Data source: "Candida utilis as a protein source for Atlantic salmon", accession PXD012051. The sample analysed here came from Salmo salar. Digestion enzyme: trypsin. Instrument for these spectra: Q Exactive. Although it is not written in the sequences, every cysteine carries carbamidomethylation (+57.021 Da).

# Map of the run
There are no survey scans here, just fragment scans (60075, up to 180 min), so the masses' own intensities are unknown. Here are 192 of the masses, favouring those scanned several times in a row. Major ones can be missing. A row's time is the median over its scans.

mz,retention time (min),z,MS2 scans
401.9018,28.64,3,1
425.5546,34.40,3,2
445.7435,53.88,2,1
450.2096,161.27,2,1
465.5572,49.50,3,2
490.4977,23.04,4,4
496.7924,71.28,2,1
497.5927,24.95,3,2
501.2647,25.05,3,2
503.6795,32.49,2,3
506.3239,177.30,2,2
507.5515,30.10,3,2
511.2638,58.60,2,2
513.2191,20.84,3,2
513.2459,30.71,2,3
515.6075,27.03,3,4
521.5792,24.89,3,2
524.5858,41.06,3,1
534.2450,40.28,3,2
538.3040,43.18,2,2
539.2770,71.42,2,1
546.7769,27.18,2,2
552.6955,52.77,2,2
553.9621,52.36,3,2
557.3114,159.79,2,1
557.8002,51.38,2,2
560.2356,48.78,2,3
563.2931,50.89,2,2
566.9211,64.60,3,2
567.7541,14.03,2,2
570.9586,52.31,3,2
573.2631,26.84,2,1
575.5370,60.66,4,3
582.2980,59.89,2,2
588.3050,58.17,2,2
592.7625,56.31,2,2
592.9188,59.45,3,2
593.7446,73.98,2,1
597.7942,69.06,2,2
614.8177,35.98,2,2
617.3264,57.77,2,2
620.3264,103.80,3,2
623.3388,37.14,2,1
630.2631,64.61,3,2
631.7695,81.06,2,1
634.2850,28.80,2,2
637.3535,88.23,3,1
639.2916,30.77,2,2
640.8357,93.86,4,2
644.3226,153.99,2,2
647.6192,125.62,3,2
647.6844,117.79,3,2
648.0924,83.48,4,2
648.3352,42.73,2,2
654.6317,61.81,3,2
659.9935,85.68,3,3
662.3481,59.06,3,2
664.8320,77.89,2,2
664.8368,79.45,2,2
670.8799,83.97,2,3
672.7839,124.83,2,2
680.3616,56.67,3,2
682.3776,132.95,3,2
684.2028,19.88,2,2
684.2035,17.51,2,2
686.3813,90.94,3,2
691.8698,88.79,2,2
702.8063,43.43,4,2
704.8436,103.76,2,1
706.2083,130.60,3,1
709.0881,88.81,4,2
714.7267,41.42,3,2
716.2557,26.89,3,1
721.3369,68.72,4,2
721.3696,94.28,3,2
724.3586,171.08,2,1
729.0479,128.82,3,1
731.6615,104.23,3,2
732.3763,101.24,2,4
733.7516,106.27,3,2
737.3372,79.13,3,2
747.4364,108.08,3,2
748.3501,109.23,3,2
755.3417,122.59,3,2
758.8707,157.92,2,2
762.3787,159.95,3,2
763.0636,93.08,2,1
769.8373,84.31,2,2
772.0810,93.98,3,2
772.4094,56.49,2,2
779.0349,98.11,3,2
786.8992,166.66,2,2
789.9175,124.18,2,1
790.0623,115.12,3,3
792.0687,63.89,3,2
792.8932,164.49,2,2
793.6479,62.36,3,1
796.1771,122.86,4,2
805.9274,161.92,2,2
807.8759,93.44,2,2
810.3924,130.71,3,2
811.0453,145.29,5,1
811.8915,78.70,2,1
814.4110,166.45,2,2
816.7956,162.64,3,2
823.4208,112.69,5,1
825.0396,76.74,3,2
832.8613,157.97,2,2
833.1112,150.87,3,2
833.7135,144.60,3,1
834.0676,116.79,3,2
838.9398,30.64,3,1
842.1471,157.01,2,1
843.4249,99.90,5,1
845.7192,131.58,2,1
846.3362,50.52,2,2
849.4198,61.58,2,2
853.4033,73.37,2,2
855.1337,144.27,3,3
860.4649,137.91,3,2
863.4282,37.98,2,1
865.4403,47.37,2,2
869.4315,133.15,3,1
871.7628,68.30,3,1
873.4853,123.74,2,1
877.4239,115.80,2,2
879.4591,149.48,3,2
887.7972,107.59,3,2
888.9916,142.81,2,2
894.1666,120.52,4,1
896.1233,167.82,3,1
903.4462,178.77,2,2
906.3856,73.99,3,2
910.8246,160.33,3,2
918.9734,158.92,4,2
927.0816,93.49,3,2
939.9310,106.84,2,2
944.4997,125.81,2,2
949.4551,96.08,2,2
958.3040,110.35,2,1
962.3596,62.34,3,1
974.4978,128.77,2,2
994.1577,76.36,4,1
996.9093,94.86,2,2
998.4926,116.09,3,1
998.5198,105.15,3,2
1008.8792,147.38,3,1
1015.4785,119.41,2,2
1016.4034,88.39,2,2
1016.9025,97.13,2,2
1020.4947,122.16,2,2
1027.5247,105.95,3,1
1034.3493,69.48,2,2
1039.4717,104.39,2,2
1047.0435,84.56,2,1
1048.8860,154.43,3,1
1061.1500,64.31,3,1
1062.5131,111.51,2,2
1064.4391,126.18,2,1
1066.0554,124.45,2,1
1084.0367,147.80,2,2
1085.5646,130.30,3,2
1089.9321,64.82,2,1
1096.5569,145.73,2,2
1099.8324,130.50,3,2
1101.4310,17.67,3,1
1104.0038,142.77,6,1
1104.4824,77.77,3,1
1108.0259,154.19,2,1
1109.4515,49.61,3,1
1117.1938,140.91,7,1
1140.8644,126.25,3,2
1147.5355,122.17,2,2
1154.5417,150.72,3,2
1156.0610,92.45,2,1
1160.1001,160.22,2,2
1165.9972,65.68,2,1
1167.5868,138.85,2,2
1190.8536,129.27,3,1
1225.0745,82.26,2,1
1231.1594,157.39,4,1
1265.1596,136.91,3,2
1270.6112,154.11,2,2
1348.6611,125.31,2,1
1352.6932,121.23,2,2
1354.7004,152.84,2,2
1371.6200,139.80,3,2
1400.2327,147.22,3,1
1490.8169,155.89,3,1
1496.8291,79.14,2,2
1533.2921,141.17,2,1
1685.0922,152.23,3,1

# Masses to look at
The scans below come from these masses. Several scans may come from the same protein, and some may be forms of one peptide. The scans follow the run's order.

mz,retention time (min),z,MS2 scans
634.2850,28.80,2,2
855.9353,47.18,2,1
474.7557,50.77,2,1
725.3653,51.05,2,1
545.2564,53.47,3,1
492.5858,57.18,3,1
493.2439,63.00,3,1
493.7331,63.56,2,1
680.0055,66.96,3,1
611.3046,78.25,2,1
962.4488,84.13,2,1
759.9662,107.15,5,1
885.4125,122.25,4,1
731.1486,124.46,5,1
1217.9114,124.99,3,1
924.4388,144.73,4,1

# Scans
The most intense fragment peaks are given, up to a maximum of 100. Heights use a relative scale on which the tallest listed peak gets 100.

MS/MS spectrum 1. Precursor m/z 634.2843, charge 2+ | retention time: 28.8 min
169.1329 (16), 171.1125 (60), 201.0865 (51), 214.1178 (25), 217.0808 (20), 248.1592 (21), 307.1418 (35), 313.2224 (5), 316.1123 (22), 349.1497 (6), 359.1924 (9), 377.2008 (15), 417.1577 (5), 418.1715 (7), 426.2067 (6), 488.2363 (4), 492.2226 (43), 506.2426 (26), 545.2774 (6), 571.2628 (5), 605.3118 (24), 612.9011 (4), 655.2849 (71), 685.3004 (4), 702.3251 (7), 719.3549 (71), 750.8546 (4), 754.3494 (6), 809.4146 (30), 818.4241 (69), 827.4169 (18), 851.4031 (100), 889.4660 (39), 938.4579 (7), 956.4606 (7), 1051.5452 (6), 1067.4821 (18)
Rank 1: AEN[Deamidated]TPVYGQCK
Match probability: 99%
Other contenders: none
Assignments: b2 201.0865 | internal-N[Deamidated]T 217.0808 | y2 307.1418 | b3 316.1123 | internal-YGQ 349.1497 | b4 417.1577 | y3-NH3 418.1715 | y7²⁺ 426.2067 | y4 492.2226 | y5 655.2849 | y6 754.3494 | y7 851.4031 | y9 1067.4821

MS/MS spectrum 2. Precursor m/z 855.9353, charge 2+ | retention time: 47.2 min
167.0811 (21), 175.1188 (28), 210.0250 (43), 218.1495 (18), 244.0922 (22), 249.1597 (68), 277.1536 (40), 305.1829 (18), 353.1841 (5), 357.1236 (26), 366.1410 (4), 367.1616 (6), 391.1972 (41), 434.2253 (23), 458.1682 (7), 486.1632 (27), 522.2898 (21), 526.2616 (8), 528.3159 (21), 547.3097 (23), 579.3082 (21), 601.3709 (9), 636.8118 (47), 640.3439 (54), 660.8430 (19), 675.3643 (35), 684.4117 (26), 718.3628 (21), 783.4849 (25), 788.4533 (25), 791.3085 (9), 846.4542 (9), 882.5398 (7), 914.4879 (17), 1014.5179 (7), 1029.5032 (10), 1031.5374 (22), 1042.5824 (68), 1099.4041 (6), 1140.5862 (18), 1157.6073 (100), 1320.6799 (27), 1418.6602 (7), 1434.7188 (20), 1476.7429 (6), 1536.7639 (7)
Rank 1: LYNYN[Deamidated]CVVRPAAAAK
Match probability: 99%
Other contenders: none
Assignments: y2 218.1495 | a2 249.1597 | b2 277.1536 | b3 391.1972 | y6 528.3159 | y11²⁺ 579.3082 | y12²⁺ 660.8430 | y7 684.4117 | y8 783.4849 | y9 882.5398 | y10 1042.5824 | y11-NH3 1140.5862 | y11 1157.6073 | y12 1320.6799 | y13 1434.7188

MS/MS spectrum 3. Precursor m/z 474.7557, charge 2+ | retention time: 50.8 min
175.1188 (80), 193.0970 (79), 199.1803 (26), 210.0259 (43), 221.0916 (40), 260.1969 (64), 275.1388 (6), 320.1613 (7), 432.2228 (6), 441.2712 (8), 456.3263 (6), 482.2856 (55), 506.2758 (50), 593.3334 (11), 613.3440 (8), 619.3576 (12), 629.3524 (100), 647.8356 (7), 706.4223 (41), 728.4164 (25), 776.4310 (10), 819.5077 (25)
Rank 1: GYVFGLHR
Match probability: 98%
Other contenders: none
Assignments: y1 175.1188 | a2 193.0970 | b2 221.0916 | b3 320.1613 | y4 482.2856 | y5 629.3524 | y6 728.4164

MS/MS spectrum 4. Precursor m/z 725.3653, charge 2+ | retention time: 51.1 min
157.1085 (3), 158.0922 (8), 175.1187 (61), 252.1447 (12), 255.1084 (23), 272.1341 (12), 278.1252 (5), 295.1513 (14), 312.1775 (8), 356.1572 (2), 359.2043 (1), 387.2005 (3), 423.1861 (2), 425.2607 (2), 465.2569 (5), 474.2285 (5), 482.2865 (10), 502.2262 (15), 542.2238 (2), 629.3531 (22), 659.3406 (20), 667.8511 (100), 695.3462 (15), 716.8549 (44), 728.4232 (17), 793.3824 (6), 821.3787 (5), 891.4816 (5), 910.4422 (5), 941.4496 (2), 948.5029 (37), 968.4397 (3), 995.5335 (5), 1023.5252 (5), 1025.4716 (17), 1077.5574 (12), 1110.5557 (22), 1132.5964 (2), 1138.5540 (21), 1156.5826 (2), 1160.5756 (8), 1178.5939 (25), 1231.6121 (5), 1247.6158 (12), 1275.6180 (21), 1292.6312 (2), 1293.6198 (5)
Relative to scan 3, the neutral mass is about 501.22 Da heavier. Recurring here: that scan's y1, y4, y5 and y6. Shifted by that mass: scan 3's b3 to 821.3787 (b7 here).
Rank 1: DRTEGYVFGLHR
Match probability: 99%
Other contenders: none
Assignments: y1-H2O 157.1085 | y1-NH3 158.0922 | y1 175.1187 | b2-NH3 255.1084 | b2 272.1341 | y2-NH3 295.1513 | y2 312.1775 | b3-NH3 356.1572 | internal-RTE 387.2005 | y3 425.2607 | y4-NH3 465.2569 | a4 474.2285 | y4 482.2865 | b4 502.2262 | b5-NH3 542.2238 | y5 629.3531 | y11-NH3²⁺ 659.3406 | y11²⁺ 667.8511 | precursor-NH3²⁺ 716.8549 | y6 728.4232 | a7 793.3824 | b7 821.3787 | y7 891.4816 | y8 948.5029 | b8 968.4397 | b9 1025.4716 | y9 1077.5574 | a10 1110.5557 | b10 1138.5540 | y10-H2O 1160.5756 | y10 1178.5939 | a11 1247.6158 | b11 1275.6180

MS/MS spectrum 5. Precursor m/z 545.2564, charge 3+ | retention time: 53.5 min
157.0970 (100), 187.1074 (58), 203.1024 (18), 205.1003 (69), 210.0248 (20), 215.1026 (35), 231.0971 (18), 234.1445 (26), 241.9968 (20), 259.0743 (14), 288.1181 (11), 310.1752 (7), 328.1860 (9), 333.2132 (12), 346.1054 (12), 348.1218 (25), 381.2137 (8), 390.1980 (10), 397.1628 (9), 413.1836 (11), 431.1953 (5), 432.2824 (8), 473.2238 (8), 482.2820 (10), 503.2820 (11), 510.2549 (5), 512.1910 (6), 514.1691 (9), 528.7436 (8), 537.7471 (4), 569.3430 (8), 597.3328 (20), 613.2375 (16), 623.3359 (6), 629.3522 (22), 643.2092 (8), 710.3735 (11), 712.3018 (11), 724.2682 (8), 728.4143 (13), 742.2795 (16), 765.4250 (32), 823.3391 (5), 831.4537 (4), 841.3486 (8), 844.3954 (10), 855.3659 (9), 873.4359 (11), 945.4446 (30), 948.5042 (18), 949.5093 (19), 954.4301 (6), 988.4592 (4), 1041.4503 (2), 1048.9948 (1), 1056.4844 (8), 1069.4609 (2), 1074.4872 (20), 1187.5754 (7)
Rank 1: TMDVLETDCHVVSK
Match probability: 99%
Other contenders: none
Assignments: a2 205.1003 | y2 234.1445 | internal-DVL 328.1860 | y3 333.2132 | b3 348.1218 | internal-CHV 397.1628 | y4 432.2824 | y8²⁺ 473.2238 | internal-DCHV 512.1910 | internal-TDCH 514.1691 | y9-H2O²⁺ 528.7436 | y9²⁺ 537.7471 | y5 569.3430 | y7 844.3954 | y8 945.4446 | y9-H2O 1056.4844 | y9 1074.4872 | y10 1187.5754

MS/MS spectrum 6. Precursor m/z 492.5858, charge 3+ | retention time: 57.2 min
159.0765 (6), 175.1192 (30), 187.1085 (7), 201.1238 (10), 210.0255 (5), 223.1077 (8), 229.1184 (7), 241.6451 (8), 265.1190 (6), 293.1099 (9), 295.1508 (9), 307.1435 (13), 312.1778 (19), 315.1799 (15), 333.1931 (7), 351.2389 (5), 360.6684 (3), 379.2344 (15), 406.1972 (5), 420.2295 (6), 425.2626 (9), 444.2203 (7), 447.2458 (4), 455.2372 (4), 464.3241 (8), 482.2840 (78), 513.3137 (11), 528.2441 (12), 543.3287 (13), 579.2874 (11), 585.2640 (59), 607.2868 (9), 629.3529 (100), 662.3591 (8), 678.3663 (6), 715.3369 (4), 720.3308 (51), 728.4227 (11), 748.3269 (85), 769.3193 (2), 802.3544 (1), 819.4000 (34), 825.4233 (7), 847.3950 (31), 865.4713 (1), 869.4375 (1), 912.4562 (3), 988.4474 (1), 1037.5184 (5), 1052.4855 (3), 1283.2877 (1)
Against scan 4, this peptide measures about 26.02 Da heavier. The peaks in common include scan 4's y1, y2, y3, y4, y5 and y6. Shifted by that mass: that scan's b4 to 528.2441, b7 to 847.3950.
Rank 1: [Delta:H(2)C(2)]-DRTEGYVFGLHR
Match probability: 60%
Other contenders: none
Assignments: y1 175.1192 | y4²⁺ 241.6451 | y2-NH3 295.1508 | y2 312.1778 | y5²⁺ 315.1799 | y3 425.2626 | internal-RTEG 444.2203 | internal-FGLH 455.2372 | y4 482.2840 | b4 528.2441 | b5 585.2640 | y5 629.3529 | a6 720.3308 | y6 728.4227 | b6 748.3269 | a7 819.4000 | b7 847.3950

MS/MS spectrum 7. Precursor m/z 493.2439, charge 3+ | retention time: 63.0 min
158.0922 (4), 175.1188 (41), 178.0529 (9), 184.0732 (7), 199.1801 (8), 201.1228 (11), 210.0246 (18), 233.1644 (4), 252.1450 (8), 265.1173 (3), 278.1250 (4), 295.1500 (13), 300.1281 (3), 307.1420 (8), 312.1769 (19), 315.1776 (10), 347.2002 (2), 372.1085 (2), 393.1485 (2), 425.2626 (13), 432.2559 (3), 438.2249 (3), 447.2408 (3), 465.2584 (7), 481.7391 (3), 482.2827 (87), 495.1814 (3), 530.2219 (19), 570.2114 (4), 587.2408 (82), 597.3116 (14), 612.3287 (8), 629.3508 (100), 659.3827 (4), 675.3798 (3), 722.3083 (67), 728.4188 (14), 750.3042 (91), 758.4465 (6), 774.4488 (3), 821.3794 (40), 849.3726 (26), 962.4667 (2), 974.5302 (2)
Compared with scan 4, this peptide measures about 27.99 Da heavier. Recurring here: that scan's y1, y2, y3, y4, y5 and y6. Moved by the same mass: scan 4's b2 to 300.1281, b4 to 530.2219, b7 to 849.3726.
Rank 1: [Formyl]-DRTEGYVFGLHR
Match probability: 85%
Other contenders: none
Assignments: y1-NH3 158.0922 | y1 175.1188 | y2-NH3 295.1500 | b2 300.1281 | y2 312.1769 | y5²⁺ 315.1776 | y3 425.2626 | y4-NH3 465.2584 | y4 482.2827 | b4 530.2219 | b5-NH3 570.2114 | b5 587.2408 | y5-NH3 612.3287 | y5 629.3508 | a6 722.3083 | y6 728.4188 | b6 750.3042 | a7 821.3794 | b7 849.3726

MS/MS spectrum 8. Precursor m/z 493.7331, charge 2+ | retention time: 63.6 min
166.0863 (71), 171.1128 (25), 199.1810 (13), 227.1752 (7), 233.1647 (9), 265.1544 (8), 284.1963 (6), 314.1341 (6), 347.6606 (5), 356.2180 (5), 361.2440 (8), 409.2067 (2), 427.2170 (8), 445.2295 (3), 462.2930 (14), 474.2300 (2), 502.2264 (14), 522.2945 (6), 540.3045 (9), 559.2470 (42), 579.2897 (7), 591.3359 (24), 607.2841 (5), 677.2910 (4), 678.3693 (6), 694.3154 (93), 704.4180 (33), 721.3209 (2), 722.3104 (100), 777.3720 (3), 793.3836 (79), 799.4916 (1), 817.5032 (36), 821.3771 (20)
Relative to scan 4, the neutral mass is about 463.26 Da lighter. Recurring here: scan 4's b4 and b7. Shifted by that mass: that scan's y5 to 166.0863 (y1 here), y6 to 265.1544 (y2 here).
Rank 1: DRTEGYVF
Match probability: 95%
Other contenders: none
Assignments: y1 166.0863 | y2 265.1544 | y7-H2O²⁺ 427.2170 | a4 474.2300 | b4 502.2264 | b5 559.2470 | a6 694.3154 | b6 722.3104 | a7 793.3836 | b7 821.3771

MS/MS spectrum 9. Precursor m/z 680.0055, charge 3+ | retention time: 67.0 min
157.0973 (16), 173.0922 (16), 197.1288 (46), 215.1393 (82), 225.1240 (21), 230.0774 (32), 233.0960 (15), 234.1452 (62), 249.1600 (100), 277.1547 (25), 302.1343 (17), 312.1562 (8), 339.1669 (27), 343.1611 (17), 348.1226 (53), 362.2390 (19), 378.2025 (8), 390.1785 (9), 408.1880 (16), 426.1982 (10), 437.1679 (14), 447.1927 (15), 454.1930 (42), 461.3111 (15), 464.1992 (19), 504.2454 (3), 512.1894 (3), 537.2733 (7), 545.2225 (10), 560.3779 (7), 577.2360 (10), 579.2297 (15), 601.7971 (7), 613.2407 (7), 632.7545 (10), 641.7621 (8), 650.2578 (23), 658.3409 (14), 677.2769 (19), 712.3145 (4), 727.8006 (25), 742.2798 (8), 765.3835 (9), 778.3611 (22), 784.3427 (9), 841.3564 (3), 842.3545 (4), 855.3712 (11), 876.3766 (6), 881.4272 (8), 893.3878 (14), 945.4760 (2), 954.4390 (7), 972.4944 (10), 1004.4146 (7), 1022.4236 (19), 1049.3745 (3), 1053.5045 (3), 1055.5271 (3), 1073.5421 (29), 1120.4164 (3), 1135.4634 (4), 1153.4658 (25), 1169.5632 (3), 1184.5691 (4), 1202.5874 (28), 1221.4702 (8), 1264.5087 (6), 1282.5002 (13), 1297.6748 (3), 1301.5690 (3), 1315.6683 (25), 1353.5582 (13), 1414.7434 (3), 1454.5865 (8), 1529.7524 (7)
Rank 1: YLTMDVLETDCHVVSKK
Match probability: 98%
Other contenders: none
Assignments: a2 249.1600 | b2 277.1547 | internal-TMD 348.1226 | y3 362.2390 | b3 378.2025 | internal-TMDV 447.1927 | y4 461.3111 | internal-DCHV 512.1894 | y9²⁺ 537.2733 | y5 560.3779 | y10²⁺ 601.7971 | y11²⁺ 658.3409 | y13²⁺ 765.3835 | y15²⁺ 881.4272 | y8 972.4944 | y9-H2O 1055.5271 | y9 1073.5421 | y10-H2O 1184.5691 | y10 1202.5874 | y11-H2O 1297.6748 | y11 1315.6683 | y12 1414.7434 | y13 1529.7524

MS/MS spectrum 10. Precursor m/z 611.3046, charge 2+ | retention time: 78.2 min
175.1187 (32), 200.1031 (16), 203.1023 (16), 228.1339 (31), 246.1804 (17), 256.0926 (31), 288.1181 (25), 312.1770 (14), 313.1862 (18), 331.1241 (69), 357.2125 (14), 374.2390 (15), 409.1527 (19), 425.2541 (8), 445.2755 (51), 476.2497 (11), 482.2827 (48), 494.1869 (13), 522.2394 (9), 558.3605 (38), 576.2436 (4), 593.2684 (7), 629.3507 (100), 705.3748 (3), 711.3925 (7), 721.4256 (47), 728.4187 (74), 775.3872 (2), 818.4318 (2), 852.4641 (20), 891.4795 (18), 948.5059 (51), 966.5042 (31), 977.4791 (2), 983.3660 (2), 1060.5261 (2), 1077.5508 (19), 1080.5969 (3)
Compared with scan 4, the neutral mass is about 228.12 Da lighter. Shared peaks include that scan's y1, y2, y4, y5, y6, y7, y8 and y9.
Rank 1: [Carbamyl]-TEGYVFGLHR
Match probability: 90%
Other contenders: none
Assignments: y1 175.1187 | b2-H2O 256.0926 | y2 312.1770 | b3 331.1241 | y4 482.2827 | b4 494.1869 | y5 629.3507 | y6-NH3 711.3925 | y6 728.4187 | y7 891.4795 | y8 948.5059 | y9-NH3 1060.5261 | y9 1077.5508

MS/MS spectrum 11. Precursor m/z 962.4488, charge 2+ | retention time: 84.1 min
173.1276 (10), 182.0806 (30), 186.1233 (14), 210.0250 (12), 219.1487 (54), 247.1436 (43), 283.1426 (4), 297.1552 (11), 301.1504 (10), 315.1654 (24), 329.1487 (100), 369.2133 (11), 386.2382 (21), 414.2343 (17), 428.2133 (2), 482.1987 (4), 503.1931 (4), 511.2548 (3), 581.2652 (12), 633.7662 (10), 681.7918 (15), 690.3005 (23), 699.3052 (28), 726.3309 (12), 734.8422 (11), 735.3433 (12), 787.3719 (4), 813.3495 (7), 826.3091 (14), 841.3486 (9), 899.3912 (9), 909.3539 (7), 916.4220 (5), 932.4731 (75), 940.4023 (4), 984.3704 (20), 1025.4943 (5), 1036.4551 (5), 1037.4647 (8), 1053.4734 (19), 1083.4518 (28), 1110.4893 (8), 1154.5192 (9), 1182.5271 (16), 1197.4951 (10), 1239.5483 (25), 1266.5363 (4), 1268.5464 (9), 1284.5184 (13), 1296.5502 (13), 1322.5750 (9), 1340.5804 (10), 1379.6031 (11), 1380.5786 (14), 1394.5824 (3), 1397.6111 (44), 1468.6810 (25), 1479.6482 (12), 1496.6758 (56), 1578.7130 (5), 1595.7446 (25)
Rank 1: LSNVNQMEHGETGVVFY
Match probability: 99%
Other contenders: none
Assignments: a2 173.1276 | y1 182.0806 | internal-VF-CO 219.1487 | internal-VF 247.1436 | b3-H2O 297.1552 | internal-SNV 301.1504 | b3 315.1654 | y2 329.1487 | a4 386.2382 | b4 414.2343 | y3 428.2133 | internal-NQME 503.1931 | b5-NH3 511.2548 | b13-H2O²⁺ 690.3005 | b13²⁺ 699.3052 | b7 787.3719 | b8-NH3 899.3912 | b8 916.4220 | b9-NH3 1036.4551 | b9 1053.4734 | b10 1110.4893 | b11 1239.5483 | y11 1268.5464 | b12-H2O 1322.5750 | b12 1340.5804 | b13-H2O 1379.6031 | b13-NH3 1380.5786 | b13 1397.6111 | a14 1468.6810 | b14-NH3 1479.6482 | b14 1496.6758 | b15-NH3 1578.7130 | b15 1595.7446

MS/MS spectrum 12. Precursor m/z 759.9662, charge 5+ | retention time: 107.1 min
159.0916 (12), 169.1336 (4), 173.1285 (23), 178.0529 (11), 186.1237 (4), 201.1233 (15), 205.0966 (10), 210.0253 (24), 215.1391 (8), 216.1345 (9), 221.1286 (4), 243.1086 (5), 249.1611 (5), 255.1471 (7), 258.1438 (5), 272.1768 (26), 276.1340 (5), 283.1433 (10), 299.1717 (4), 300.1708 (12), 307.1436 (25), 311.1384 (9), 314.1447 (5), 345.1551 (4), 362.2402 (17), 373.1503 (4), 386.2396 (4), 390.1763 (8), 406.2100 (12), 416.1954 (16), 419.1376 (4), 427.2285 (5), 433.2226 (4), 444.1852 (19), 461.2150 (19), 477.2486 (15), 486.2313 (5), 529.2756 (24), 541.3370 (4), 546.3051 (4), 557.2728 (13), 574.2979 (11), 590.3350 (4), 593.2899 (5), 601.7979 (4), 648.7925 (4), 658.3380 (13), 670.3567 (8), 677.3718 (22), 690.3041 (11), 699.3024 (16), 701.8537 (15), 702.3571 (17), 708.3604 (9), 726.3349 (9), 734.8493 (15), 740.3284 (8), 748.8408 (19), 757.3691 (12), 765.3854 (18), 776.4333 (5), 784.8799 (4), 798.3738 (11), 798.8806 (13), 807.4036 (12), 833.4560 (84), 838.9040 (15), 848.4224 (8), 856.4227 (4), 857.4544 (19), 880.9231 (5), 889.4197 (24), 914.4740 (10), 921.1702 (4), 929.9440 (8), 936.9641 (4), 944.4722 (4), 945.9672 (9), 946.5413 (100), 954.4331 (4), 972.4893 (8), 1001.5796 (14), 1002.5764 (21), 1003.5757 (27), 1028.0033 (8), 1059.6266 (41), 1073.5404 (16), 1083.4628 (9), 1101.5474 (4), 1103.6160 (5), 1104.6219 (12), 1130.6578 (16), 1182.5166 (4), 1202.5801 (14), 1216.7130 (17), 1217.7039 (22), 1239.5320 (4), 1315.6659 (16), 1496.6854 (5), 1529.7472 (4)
Against scan 9, this peptide measures about 1757.80 Da heavier. The peaks in common include that scan's y8, y9, y10, y10²⁺, y11, y11²⁺, y13 and y13²⁺.
Rank 1: LSNVNQMEHGETGVVFYLTM[Oxidation]DVLETDCHVVSKK
Match probability: 90%
Other contenders: none
Assignments: a2 173.1285 | b2 201.1233 | internal-TGV 258.1438 | y5-NH3²⁺ 272.1768 | y3 362.2402 | y15³⁺ 593.2899 | y10²⁺ 601.7979 | y11²⁺ 658.3380 | b13-H2O²⁺ 690.3041 | b13²⁺ 699.3024 | b14-NH3²⁺ 740.3284 | b14²⁺ 748.8408 | y13²⁺ 765.3854 | b15²⁺ 798.3738 | b15²⁺ isotope 798.8806 | y14²⁺ 838.9040 | y7 857.4544 | y15-NH3²⁺ 880.9231 | y15²⁺ 889.4197 | y16-H2O²⁺ 936.9641 | y16²⁺ 945.9672 | y8 972.4893 | y9 1073.5404 | b21-H2O²⁺ 1182.5166 | y10 1202.5801 | b11 1239.5320 | y11 1315.6659 | b14 1496.6854 | y13 1529.7472
Probably mixed in: FGANAILGVSLAVCK (2+, m/z 760.42): b2 205.0966 | b3 276.1340 | y2 307.1436 | b4 390.1763 | y3 406.2100 | b5 461.2150 | y4 477.2486 | b6 574.2979 | y5 590.3350 | y7 776.4333 | y8 833.4560 | y9 946.5413 | y10 1059.6266 | y11 1130.6578

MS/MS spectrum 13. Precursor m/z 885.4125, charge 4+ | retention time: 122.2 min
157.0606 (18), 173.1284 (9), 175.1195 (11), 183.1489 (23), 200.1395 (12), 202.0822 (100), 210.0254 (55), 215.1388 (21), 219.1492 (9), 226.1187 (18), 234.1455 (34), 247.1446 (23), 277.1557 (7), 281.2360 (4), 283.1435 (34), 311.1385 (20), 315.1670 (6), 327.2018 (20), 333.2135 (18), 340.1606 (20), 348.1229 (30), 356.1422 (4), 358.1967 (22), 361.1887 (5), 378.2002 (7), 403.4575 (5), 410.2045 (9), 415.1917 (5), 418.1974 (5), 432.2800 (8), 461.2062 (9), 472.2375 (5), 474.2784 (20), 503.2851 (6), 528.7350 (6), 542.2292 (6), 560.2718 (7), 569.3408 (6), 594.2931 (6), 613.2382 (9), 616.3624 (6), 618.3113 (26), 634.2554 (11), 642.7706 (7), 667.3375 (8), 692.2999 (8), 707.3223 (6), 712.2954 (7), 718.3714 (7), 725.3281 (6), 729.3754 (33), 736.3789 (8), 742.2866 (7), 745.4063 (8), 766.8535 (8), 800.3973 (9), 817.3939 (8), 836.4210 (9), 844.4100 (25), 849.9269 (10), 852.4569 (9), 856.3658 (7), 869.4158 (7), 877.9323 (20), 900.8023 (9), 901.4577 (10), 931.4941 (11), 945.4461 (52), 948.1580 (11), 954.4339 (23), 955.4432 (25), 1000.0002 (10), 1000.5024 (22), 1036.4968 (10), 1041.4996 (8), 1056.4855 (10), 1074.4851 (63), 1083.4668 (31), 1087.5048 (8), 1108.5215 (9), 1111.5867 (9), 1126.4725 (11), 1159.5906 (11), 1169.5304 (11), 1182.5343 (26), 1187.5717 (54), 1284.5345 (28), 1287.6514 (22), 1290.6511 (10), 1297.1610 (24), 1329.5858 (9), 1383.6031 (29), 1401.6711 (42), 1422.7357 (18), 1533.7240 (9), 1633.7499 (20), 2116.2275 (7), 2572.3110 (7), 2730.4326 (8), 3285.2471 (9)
Compared with scan 5, this peptide measures about 1904.87 Da heavier. Recurring here: scan 5's y2, y3, y4, y5, y7, y8, y9 and y10.
Rank 1: SNVNQMEHGETGVVFYLTMDVLETDCHVVSK
Match probability: 99%
Other contenders: none
Assignments: b2 202.0822 | internal-LT 215.1388 | internal-VF-CO 219.1492 | y2 234.1455 | internal-VF 247.1446 | internal-YL 277.1557 | b3-H2O 283.1435 | internal-FY 311.1385 | y3 333.2135 | internal-TMD 348.1229 | internal-YLT 378.2002 | internal-VFY 410.2045 | b4 415.1917 | y4 432.2800 | internal-LTMD 461.2062 | y9-H2O²⁺ 528.7350 | y5 569.3408 | y10²⁺ 594.2931 | b12-NH3²⁺ 634.2554 | b12²⁺ 642.7706 | b13²⁺ 692.2999 | y6 729.3754 | y13²⁺ 766.8535 | y14²⁺ 817.3939 | y7 844.4100 | y8 945.4461 | y16²⁺ 955.4432 | y9-H2O 1056.4855 | y9 1074.4851 | b10 1126.4725 | y10 1187.5717 | b12 1284.5345 | b13 1383.6031 | y12 1401.6711 | y14 1633.7499

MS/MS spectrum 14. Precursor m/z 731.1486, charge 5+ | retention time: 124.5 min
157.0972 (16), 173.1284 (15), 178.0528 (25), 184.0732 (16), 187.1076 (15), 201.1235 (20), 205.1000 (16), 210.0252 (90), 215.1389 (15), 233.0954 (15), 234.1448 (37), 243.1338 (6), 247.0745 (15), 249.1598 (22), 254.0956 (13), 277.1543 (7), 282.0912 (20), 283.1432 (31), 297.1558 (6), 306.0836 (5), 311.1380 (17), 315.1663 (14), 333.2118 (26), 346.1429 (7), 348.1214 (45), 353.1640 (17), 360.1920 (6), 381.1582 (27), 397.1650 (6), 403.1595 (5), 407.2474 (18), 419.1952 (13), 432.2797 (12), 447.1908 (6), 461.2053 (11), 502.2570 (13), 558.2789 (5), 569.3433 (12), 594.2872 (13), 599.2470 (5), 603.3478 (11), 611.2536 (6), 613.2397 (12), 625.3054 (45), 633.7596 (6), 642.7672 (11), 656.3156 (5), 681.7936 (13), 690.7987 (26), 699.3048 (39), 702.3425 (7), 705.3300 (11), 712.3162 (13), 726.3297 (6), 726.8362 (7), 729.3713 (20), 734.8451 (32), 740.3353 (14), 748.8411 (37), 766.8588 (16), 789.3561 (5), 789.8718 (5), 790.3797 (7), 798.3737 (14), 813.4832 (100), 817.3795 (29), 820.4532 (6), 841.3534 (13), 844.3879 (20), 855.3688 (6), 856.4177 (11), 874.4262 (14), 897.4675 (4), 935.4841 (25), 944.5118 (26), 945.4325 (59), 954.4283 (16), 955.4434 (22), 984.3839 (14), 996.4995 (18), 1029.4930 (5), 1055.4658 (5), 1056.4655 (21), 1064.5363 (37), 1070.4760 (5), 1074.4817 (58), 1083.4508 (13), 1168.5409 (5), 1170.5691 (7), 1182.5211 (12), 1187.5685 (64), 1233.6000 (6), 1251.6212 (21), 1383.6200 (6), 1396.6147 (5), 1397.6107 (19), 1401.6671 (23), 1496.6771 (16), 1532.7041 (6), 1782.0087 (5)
Relative to scan 13, the neutral mass is about 113.09 Da heavier. The peaks in common include scan 13's y8, y9, y10, y10²⁺, y12, y13²⁺, y14²⁺ and y16²⁺. Moved by the same mass, divided by the ion's charge: that scan's b2 to 315.1663 (b3 here), b12 to 1397.6107 (b13 here), b12²⁺ to 699.3048 (b13²⁺ here), b13 to 1496.6771 (b14 here), b13²⁺ to 748.8411 (b14²⁺ here).
Rank 1: LSNVNQMEHGETGVVFYLTMDVLETDCHVVSK
Match probability: 99%
Other contenders: none
Assignments: a2 173.1284 | b2 201.1235 | y2 234.1448 | b3-H2O 297.1558 | b3 315.1663 | y3 333.2118 | internal-MDV 346.1429 | internal-TMD 348.1214 | internal-CHV 397.1650 | y4 432.2797 | internal-TMDV 447.1908 | internal-LTMD 461.2053 | y5 569.3433 | y10²⁺ 594.2872 | b13-NH3²⁺ 690.7987 | b13²⁺ 699.3048 | y6 729.3713 | b14-NH3²⁺ 740.3353 | b14²⁺ 748.8411 | y13²⁺ 766.8588 | b15-NH3²⁺ 789.8718 | b15-NH3²⁺ isotope 790.3797 | b15²⁺ 798.3737 | y14²⁺ 817.3795 | y7 844.3879 | y8 945.4325 | y16²⁺ 955.4434 | y9-H2O 1056.4655 | y9 1074.4817 | y10 1187.5685 | b13 1397.6107 | y12 1401.6671 | b14 1496.6771 | y13 1532.7041

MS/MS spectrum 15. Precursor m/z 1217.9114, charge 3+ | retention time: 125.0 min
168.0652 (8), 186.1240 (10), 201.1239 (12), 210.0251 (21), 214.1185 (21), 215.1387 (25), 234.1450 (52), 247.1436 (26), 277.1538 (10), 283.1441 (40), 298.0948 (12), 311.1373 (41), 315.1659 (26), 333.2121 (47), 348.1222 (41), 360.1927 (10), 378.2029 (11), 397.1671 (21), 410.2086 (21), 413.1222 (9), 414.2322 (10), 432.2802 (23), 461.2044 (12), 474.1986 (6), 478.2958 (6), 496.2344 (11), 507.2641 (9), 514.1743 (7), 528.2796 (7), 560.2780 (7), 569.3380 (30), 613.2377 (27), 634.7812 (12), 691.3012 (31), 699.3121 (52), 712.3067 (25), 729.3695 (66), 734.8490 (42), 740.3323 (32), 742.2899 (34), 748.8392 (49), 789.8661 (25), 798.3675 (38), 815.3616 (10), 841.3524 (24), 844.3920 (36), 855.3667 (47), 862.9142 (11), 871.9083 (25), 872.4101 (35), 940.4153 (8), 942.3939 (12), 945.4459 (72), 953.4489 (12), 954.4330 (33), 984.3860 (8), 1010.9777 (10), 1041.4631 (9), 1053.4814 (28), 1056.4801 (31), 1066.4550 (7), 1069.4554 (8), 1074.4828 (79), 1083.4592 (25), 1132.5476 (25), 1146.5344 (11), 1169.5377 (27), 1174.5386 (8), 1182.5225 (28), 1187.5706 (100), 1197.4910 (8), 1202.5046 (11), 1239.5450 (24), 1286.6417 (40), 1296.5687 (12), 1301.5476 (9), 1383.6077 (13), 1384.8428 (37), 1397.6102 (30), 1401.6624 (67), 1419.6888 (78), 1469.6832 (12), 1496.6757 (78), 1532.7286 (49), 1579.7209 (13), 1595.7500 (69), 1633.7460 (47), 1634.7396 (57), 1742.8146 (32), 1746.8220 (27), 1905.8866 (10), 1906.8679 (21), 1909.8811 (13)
The same neutral mass as scan 14, at another charge. Recurring here: that scan's y5, y6, y7, y8, y9, y10, y12 and y13.
Rank 1: LSNVNQMEHGETGVVFYLTMDVLETDCHVVSK
Match probability: 98%
Other contenders: none
Assignments: internal-NV-CO 186.1240 | b2 201.1239 | internal-NV 214.1185 | internal-LT 215.1387 | y2 234.1450 | internal-VF 247.1436 | internal-YL 277.1538 | internal-FY-CO 283.1441 | internal-CH 298.0948 | internal-FY 311.1373 | b3 315.1659 | y3 333.2121 | internal-TMD 348.1222 | internal-YLT-H2O 360.1927 | internal-YLT 378.2029 | internal-CHV 397.1671 | internal-VFY 410.2086 | internal-DCH 413.1222 | b4 414.2322 | y4 432.2802 | internal-LTMD 461.2044 | internal-CHVV 496.2344 | internal-TDCH 514.1743 | b5 528.2796 | y5 569.3380 | b13²⁺ 699.3121 | y6 729.3695 | b14-NH3²⁺ 740.3323 | b14²⁺ 748.8392 | b15-NH3²⁺ 789.8661 | b15²⁺ 798.3675 | y7 844.3920 | b16-H2O²⁺ 862.9142 | b16²⁺ 871.9083 | b16²⁺ isotope 872.4101 | y8 945.4459 | b17²⁺ 953.4489 | b9 1053.4814 | y9-H2O 1056.4801 | y9 1074.4828 | b21-H2O²⁺ 1174.5386 | y10 1187.5706 | b11 1239.5450 | y11 1286.6417 | b13 1397.6102 | y12 1401.6624 | b14 1496.6757 | y13 1532.7286 | b15 1595.7500 | y14 1633.7460 | y14 isotope 1634.7396 | b16 1742.8146 | y15 1746.8220 | b17 1905.8866 | y16 1909.8811

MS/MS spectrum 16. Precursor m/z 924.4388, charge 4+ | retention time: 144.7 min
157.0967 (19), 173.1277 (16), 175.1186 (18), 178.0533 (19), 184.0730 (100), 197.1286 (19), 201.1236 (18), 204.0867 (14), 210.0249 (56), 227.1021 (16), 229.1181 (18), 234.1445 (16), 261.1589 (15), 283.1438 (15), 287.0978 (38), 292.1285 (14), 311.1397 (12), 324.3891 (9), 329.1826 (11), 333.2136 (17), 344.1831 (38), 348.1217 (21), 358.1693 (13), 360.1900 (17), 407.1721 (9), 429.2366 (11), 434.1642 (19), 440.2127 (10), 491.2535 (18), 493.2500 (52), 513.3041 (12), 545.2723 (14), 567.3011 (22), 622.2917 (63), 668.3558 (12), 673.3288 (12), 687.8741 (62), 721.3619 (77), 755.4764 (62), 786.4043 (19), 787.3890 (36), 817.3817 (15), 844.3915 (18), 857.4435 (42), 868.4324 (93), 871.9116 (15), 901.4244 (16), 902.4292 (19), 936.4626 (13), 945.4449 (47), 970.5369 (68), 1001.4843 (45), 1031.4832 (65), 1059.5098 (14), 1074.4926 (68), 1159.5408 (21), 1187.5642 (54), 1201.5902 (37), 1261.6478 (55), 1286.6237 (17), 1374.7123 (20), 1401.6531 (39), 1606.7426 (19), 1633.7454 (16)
Rank 1: no reliable match

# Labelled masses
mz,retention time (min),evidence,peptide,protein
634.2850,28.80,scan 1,AEN[Deamidated]TPVYGQCK,fetub
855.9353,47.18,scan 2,LYNYN[Deamidated]CVVRPAAAAK,fetub
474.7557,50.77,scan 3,GYVFGLHR,fetub
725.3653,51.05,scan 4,DRTEGYVFGLHR,fetub
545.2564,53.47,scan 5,TMDVLETDCHVVSK,fetub
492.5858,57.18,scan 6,[Delta:H(2)C(2)]-DRTEGYVFGLHR (uncertain),"fetub, if the peptide is right"
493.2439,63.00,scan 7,[Formyl]-DRTEGYVFGLHR,fetub
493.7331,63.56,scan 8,DRTEGYVF,fetub
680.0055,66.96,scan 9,YLTMDVLETDCHVVSKK,fetub
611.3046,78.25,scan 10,[Carbamyl]-TEGYVFGLHR,fetub
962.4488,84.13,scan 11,LSNVNQMEHGETGVVFY,fetub
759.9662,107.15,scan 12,LSNVNQMEHGETGVVFYLTM[Oxidation]DVLETDCHVVSKK,fetub
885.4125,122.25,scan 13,SNVNQMEHGETGVVFYLTMDVLETDCHVVSK,fetub
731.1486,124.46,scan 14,LSNVNQMEHGETGVVFYLTMDVLETDCHVVSK,fetub
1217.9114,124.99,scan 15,LSNVNQMEHGETGVVFYLTMDVLETDCHVVSK,fetub
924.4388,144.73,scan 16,not assigned,-

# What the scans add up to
- Scans 1, 2, 3, 4, 5, 7, 8, 9, 10, 11, 12, 13, 14 and 15: 12 peptides of Fetuin B (fetub, A0A1S3KK24). These scans cover residues 48-92, 102-112 and 126-140 of its 515 residues. Scan 6 may belong here too.